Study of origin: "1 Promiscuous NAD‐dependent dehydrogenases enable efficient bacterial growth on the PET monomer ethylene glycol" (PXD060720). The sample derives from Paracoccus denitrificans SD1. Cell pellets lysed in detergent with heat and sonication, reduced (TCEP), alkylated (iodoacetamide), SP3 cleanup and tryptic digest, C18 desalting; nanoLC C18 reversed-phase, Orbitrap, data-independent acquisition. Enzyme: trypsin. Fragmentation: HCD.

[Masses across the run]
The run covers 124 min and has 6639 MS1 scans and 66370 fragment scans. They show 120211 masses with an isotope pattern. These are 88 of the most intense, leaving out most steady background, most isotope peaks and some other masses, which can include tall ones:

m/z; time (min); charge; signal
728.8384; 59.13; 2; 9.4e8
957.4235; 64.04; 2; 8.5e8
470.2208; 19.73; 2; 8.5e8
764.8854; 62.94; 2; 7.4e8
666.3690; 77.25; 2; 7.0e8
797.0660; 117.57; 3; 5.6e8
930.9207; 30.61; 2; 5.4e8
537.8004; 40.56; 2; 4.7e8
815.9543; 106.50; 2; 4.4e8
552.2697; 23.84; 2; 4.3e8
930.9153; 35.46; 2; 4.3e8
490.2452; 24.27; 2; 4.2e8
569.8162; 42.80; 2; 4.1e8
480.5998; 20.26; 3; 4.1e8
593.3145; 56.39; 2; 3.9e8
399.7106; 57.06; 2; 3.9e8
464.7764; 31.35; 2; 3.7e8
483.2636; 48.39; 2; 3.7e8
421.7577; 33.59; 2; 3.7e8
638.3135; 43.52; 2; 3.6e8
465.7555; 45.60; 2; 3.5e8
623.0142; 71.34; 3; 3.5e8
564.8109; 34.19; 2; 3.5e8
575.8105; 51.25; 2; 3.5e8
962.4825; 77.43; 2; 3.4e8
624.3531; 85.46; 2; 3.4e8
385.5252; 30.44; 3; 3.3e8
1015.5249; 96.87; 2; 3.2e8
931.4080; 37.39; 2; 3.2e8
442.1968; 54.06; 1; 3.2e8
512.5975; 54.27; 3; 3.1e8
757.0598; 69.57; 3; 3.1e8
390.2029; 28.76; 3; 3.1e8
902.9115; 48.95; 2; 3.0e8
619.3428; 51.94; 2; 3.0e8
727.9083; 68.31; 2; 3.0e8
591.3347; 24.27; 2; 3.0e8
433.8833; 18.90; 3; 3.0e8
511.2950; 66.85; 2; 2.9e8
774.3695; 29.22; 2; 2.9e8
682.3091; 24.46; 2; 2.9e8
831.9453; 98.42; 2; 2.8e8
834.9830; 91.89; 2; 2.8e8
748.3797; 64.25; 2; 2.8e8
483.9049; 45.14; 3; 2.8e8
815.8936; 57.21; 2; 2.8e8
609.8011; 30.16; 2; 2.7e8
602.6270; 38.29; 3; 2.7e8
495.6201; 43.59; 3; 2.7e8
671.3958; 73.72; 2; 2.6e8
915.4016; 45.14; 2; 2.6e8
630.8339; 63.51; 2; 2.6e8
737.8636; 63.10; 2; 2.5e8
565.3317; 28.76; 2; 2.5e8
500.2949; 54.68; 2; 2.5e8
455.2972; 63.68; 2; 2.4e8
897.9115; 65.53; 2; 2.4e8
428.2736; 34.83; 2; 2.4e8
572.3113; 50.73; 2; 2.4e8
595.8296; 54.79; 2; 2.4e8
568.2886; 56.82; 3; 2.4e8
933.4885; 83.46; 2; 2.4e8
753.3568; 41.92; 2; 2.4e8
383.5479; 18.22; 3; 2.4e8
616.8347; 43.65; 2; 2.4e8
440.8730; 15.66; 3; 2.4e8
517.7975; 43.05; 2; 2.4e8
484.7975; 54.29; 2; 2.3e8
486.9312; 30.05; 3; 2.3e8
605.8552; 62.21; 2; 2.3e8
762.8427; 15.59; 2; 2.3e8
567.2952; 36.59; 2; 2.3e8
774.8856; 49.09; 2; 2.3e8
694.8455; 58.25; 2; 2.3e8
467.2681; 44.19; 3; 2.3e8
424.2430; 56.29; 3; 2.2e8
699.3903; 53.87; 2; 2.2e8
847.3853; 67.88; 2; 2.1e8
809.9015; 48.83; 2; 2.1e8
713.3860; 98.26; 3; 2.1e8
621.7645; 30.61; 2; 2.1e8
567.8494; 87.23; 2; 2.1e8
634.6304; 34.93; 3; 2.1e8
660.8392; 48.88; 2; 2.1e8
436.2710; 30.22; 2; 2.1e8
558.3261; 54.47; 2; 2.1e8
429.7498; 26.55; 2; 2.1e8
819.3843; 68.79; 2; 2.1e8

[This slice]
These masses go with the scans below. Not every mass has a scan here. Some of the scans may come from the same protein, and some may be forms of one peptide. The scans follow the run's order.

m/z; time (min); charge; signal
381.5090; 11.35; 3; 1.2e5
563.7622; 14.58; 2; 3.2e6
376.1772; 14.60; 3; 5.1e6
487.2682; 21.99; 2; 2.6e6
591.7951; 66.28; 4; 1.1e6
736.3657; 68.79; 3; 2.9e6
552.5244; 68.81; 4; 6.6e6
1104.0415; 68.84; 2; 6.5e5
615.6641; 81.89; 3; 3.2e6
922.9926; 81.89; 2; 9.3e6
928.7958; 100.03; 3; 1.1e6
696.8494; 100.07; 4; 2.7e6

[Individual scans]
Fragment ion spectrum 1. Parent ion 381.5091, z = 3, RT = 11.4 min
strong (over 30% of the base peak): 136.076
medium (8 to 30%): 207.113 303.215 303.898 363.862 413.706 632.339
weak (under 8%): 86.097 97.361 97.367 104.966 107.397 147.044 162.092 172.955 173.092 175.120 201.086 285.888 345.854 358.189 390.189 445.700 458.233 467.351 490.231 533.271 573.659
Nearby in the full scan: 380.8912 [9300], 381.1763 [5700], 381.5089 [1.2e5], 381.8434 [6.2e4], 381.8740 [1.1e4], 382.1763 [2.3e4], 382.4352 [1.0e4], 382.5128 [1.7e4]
Assignment: YAEM[+15.9949]VDDKR - 0.99
Interpreted peaks: 136.076 is imm. Y, 173.092 is internal AE-CO, 175.120 is y1, 201.086 is internal AE, 207.113 is a2, 303.215 is y2, 358.189 is y6-CH4SO++, 390.189 is y6++, 458.233 is y8-CH4SO++, 490.231 is y8++, 533.271 is y4, 632.339 is y5

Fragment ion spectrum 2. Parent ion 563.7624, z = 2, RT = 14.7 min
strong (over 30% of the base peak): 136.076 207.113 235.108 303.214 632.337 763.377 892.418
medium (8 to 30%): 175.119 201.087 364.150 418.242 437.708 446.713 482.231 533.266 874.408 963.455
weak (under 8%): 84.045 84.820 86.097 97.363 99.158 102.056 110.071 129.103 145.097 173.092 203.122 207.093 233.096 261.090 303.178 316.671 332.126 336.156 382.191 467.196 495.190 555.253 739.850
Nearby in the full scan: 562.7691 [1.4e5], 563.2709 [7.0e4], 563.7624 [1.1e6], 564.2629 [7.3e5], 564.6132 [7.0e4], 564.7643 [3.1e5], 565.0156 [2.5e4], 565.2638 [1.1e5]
Compared with scan 1, this peptide measures about 16.00 Da lighter. Shared peaks include scan 1's y1, y2, y4 and y5. Moved by the same mass, divided by the ion's charge: scan 1's y6++ to 382.191, y8++ to 482.231.
Assignment: YAEMVDDKR - 0.99
Interpreted peaks: 84.045 is imm. E-H2O, 102.056 is imm. E, 136.076 is imm. Y, 173.092 is internal AE-CO, 175.119 is y1, 201.087 is internal AE, 207.113 is a2, 233.096 is internal EM-CO, 235.108 is b2, 261.090 is internal EM, 303.214 is y2, 316.671 is y5++, 332.126 is internal AEM, 336.156 is a3, 364.150 is b3, 382.191 is y6++, 418.242 is y3, 437.708 is y7-H2O++, 446.713 is y7++, 467.196 is a4, 482.231 is y8++, 495.190 is b4, 533.266 is y4, 555.253 is precursor-NH3++, 632.337 is y5, 763.377 is y6, 874.408 is y7-H2O, 892.418 is y7, 963.455 is y8

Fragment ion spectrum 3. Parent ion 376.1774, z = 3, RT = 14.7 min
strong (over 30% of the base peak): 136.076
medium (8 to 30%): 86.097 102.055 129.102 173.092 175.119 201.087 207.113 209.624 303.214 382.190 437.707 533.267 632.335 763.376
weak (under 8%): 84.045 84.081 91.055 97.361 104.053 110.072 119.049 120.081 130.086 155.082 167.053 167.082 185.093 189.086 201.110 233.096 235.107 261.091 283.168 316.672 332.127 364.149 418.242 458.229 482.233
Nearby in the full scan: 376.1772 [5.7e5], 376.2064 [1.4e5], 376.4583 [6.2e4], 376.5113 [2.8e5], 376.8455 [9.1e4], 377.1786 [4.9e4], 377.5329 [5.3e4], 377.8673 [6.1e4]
Same neutral mass as scan 2, at another charge and at about the same time. Recurring here: scan 2's y2, y3, y4, y5, y5++, y6, y6++ and y8++.
Assignment: YAEMVDDKR - 0.99
Interpreted peaks: 84.045 is imm. E-H2O, 84.081 is imm. K-NH3, 102.055 is imm. E, 104.053 is imm. M, 136.076 is imm. Y, 173.092 is internal AE-CO, 175.119 is y1, 201.087 is internal AE, 201.110 is y3-NH3++, 207.113 is a2, 209.624 is y3++, 233.096 is internal EM-CO, 235.107 is b2, 261.091 is internal EM, 303.214 is y2, 316.672 is y5++, 332.127 is internal AEM, 364.149 is b3, 382.190 is y6++, 418.242 is y3, 437.707 is y7-H2O++, 482.233 is y8++, 533.267 is y4, 632.335 is y5, 763.376 is y6

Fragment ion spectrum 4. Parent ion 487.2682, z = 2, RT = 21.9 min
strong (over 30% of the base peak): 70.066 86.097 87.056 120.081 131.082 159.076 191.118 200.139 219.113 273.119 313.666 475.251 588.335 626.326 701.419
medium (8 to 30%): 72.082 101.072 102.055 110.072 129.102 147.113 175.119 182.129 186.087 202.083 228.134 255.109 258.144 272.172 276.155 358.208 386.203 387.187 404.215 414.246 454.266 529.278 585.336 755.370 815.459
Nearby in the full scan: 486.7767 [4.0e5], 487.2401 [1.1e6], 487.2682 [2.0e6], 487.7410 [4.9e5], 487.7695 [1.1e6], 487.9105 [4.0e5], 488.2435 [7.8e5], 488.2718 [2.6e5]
Assignment: ASNLLAQEK - 0.99
Interpreted peaks: 86.097 is imm. L/I, 87.056 is imm. N, 101.072 is imm. Q, 102.055 is imm. E, 129.102 is y1-H2O, 131.082 is a2, 147.113 is y1, 159.076 is b2, 200.139 is internal NL-CO, 202.083 is internal SN, 228.134 is internal NL, 255.109 is b3-H2O, 258.144 is y2-H2O, 273.119 is b3, 276.155 is y2, 358.208 is a4, 386.203 is b4, 387.187 is y3-NH3, 404.215 is y3, 475.251 is y4, 588.335 is y5, 701.419 is y6, 815.459 is y7

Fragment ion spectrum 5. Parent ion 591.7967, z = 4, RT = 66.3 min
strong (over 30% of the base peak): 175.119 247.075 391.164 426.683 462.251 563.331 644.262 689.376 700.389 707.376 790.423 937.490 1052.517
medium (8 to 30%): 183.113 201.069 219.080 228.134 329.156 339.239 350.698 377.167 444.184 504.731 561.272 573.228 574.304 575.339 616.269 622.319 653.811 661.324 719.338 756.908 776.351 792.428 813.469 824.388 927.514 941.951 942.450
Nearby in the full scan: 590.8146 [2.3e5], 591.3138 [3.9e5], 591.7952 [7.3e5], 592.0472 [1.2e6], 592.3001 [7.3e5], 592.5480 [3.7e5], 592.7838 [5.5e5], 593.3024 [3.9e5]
Assignment: RGN[+0.9840]DEAHAVGLGQMNLHGFLAR - 0.98
Interpreted peaks: 175.119 is y1, 228.134 is internal NL, 329.156 is b3, 350.698 is y6++, 391.164 is b7++, 426.683 is b8++, 444.184 is b4, 504.731 is b10++, 561.272 is b11++, 563.331 is y5, 573.228 is b5, 574.304 is y16+++, 616.269 is a6, 622.319 is y11++, 644.262 is b6, 653.811 is b13++, 700.389 is y6, 707.376 is y13++, 719.338 is b14++, 756.908 is y14++, 776.351 is b15++, 792.428 is y15++, 813.469 is y7, 824.388 is b16-NH3++, 927.514 is y8

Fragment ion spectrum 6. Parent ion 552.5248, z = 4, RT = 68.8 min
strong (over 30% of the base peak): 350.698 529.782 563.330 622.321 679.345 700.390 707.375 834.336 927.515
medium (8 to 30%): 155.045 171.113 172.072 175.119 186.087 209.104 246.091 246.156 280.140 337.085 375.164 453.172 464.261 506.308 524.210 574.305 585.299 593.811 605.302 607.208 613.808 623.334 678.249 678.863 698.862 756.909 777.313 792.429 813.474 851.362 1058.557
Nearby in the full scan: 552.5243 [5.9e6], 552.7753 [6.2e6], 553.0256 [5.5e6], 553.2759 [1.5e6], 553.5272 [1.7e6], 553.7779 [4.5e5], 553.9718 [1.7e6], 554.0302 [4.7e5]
Compared with scan 5, this peptide measures about 157.09 Da lighter. Shared peaks include that scan's y6++, y7, y8, y11++, y13++, y14++, y15++ and y16+++. Moved by the same mass: that scan's b3 to 172.072 (b2 here).
Assignment: GNDEAHAVGLGQMNLHGFLAR - 0.99
Interpreted peaks: 155.045 is b2-NH3, 171.113 is internal AV, 172.072 is b2, 175.119 is y1, 186.087 is internal GQ, 209.104 is internal AH, 246.091 is internal MN, 246.156 is y2, 280.140 is internal AHA, 350.698 is y6++, 453.172 is internal DEAH, 464.261 is y8++, 506.308 is y4, 529.782 is y9++, 563.330 is y5, 574.305 is y16+++, 585.299 is y10-NH3++, 593.811 is y10++, 607.208 is b6-NH3, 613.808 is y11-NH3++, 622.321 is y11++, 678.249 is b7-NH3, 678.863 is y12++, 679.345 is y19+++, 698.862 is y13-NH3++, 700.390 is y6, 707.375 is y13++, 756.909 is y14++, 777.313 is b8-NH3, 792.429 is y15++, 813.474 is y7, 834.336 is b9-NH3, 851.362 is b9, 927.515 is y8, 1058.557 is y9

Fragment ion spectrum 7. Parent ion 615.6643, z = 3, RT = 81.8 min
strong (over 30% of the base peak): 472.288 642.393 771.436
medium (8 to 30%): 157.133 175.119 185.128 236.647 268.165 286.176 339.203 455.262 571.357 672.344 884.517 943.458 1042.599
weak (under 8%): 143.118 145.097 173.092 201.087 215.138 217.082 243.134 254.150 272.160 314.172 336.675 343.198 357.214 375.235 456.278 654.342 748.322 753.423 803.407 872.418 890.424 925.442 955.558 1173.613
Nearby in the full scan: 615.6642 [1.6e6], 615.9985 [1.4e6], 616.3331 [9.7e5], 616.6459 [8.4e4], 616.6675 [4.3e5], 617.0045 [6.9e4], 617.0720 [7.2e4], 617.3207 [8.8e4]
Assignment: ALTAVSEMSAIEAVPSIR - 0.99
Interpreted peaks: 145.097 is internal TA-CO, 157.133 is a2, 173.092 is internal TA, 175.119 is y1, 185.128 is b2, 201.087 is internal EA, 215.138 is internal LT, 217.082 is internal SE, 236.647 is y4++, 243.134 is internal IE, 254.150 is internal TAV-H2O, 268.165 is b3-H2O, 272.160 is internal TAV, 286.176 is b3, 314.172 is internal AIE, 339.203 is b4-H2O, 357.214 is b4, 375.235 is y3, 455.262 is y4-NH3, 456.278 is b5, 472.288 is y4, 571.357 is y5, 642.393 is y6, 654.342 is b7-H2O, 753.423 is y7-H2O, 771.436 is y7, 803.407 is b8, 872.418 is b9-H2O, 884.517 is y8, 890.424 is b9, 943.458 is b10-H2O, 955.558 is y9, 1042.599 is y10, 1173.613 is y11

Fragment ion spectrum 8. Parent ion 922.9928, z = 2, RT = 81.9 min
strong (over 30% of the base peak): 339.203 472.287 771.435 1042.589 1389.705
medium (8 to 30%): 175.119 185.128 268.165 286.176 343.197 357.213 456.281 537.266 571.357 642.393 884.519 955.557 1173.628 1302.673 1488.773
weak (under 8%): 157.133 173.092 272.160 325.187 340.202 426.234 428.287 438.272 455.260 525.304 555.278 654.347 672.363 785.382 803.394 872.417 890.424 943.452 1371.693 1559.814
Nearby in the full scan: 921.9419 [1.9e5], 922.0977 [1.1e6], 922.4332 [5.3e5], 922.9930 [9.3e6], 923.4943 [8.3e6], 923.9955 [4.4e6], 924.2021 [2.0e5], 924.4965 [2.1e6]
Same neutral mass as scan 7, at another charge and at about the same time. The peaks in common include scan 7's y4, y5, y6, y7, y8, y9, y10 and y11.
Assignment: ALTAVSEMSAIEAVPSIR - 0.99
Interpreted peaks: 157.133 is a2, 173.092 is internal TA, 175.119 is y1, 185.128 is b2, 268.165 is b3-H2O, 272.160 is internal TAV, 286.176 is b3, 339.203 is b4-H2O, 357.213 is b4, 428.287 is a5, 438.272 is b5-H2O, 455.260 is y4-NH3, 456.281 is b5, 472.287 is y4, 525.304 is b6-H2O, 571.357 is y5, 642.393 is y6, 654.347 is b7-H2O, 771.435 is y7, 785.382 is b8-H2O, 803.394 is b8, 872.417 is b9-H2O, 884.519 is y8, 890.424 is b9, 943.452 is b10-H2O, 955.557 is y9, 1042.589 is y10, 1173.628 is y11, 1302.673 is y12, 1371.693 is y13-H2O, 1389.705 is y13, 1488.773 is y14, 1559.814 is y15

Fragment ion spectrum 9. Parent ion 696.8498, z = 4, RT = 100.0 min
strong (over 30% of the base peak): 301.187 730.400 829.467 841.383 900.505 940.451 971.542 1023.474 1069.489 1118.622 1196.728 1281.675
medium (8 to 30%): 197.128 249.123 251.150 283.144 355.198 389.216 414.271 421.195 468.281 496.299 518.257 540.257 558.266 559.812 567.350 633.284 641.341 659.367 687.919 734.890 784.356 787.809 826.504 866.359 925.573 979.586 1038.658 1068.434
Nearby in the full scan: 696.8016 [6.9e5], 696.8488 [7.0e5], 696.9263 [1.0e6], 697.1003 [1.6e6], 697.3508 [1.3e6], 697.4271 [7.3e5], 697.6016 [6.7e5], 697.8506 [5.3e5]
Assignment: IHYGSPEGVEFTSVYFAAVAYHAIR - 0.99
Interpreted peaks: 249.123 is internal FT, 251.150 is b2, 389.216 is internal FAAV, 421.195 is b8++, 496.299 is y4, 540.257 is b5-H2O, 558.266 is b5, 559.812 is y10++, 641.341 is y11++, 659.367 is y5, 730.400 is y6, 784.356 is b7, 829.467 is y7, 841.383 is b8, 900.505 is y8, 940.451 is b9, 971.542 is y9, 1069.489 is b10, 1281.675 is y11

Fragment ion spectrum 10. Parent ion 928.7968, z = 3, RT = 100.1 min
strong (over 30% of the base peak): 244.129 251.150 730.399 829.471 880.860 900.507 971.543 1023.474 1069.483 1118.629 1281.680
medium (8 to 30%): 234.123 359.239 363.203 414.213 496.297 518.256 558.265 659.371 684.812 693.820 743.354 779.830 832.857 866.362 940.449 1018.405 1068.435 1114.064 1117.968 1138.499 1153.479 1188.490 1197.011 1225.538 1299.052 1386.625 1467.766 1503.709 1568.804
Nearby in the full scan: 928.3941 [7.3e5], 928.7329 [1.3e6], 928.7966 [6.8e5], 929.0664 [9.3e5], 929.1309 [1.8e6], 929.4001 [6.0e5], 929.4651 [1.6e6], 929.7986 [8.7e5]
The same neutral mass as scan 9, at another charge and at about the same time. The peaks in common include scan 9's b10, y4, y5, y6, y7, y8, y9 and y11.
Assignment: IHYGSPEGVEFTSVYFAAVAYHAIR - 0.99
Interpreted peaks: 251.150 is b2, 359.239 is y3, 414.213 is b3, 496.297 is y4, 558.265 is b5, 659.371 is y5, 693.820 is b13-H2O++, 730.399 is y6, 743.354 is b14-H2O++, 829.471 is y7, 900.507 is y8, 940.449 is b9, 971.543 is y9, 1069.483 is b10, 1114.064 is y20++, 1118.629 is y10, 1281.680 is y11, 1386.625 is b13-H2O, 1467.766 is y13, 1503.709 is b14, 1568.804 is y14

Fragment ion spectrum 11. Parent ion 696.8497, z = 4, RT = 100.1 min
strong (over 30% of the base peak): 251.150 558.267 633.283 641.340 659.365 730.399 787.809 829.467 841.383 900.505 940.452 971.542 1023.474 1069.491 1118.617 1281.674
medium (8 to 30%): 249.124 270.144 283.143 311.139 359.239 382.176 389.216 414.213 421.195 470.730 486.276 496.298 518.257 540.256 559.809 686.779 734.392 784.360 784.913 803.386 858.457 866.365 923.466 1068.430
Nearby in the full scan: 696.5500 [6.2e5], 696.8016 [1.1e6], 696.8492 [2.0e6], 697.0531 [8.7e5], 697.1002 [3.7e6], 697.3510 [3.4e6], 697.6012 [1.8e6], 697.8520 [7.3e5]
The same precursor as scan 9 and at about the same time. The peaks in common include that scan's y5, y6, y7, y8, y9, y10++, y11 and y11++.
Assignment: IHYGSPEGVEFTSVYFAAVAYHAIR - 0.99
Interpreted peaks: 249.124 is internal FT, 251.150 is b2, 283.143 is internal YF-CO, 311.139 is internal YF, 359.239 is y3, 382.176 is internal YFA, 389.216 is internal FAAV, 414.213 is b3, 421.195 is b8++, 470.730 is b9++, 486.276 is y9++, 496.298 is y4, 540.256 is b5-H2O, 558.267 is b5, 559.809 is y10++, 641.340 is y11++, 659.365 is y5, 730.399 is y6, 734.392 is y13++, 784.360 is b7, 784.913 is y14++, 829.467 is y7, 841.383 is b8, 900.505 is y8, 940.452 is b9, 971.542 is y9, 1069.491 is b10, 1118.617 is y10, 1281.674 is y11

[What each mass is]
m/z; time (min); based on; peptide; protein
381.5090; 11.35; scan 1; YAEM[+15.9949]VDDKR; Ribonucleoside-diphosphate reductase (A1BA97)
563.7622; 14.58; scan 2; YAEMVDDKR; Ribonucleoside-diphosphate reductase (A1BA97)
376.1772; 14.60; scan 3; YAEMVDDKR; Ribonucleoside-diphosphate reductase (A1BA97)
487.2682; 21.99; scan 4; ASNLLAQEK; Ribonucleoside-diphosphate reductase (A1BA97)
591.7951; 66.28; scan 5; RGN[+0.9840]DEAHAVGLGQMNLHGFLAR; Ribonucleoside-diphosphate reductase (A1BA97)
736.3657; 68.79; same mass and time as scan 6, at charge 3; GNDEAHAVGLGQMNLHGFLAR; Ribonucleoside-diphosphate reductase (A1BA97)
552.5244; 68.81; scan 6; GNDEAHAVGLGQMNLHGFLAR; Ribonucleoside-diphosphate reductase (A1BA97)
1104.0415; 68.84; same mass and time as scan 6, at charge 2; GNDEAHAVGLGQMNLHGFLAR; Ribonucleoside-diphosphate reductase (A1BA97)
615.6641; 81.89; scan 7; ALTAVSEMSAIEAVPSIR; Ribonucleoside-diphosphate reductase (A1BA97)
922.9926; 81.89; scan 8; ALTAVSEMSAIEAVPSIR; Ribonucleoside-diphosphate reductase (A1BA97)
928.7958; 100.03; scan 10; IHYGSPEGVEFTSVYFAAVAYHAIR; Ribonucleoside-diphosphate reductase (A1BA97)
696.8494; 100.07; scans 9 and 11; IHYGSPEGVEFTSVYFAAVAYHAIR; Ribonucleoside-diphosphate reductase (A1BA97)

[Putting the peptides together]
- Scans 1, 2, 3, 4, 5, 6, 7, 8, 9, 10 and 11: 6 peptides of Ribonucleoside-diphosphate reductase (Pden_4377, A1BA97). These scans cover residues 327-335, 437-476 and 479-512 of its 708 residues.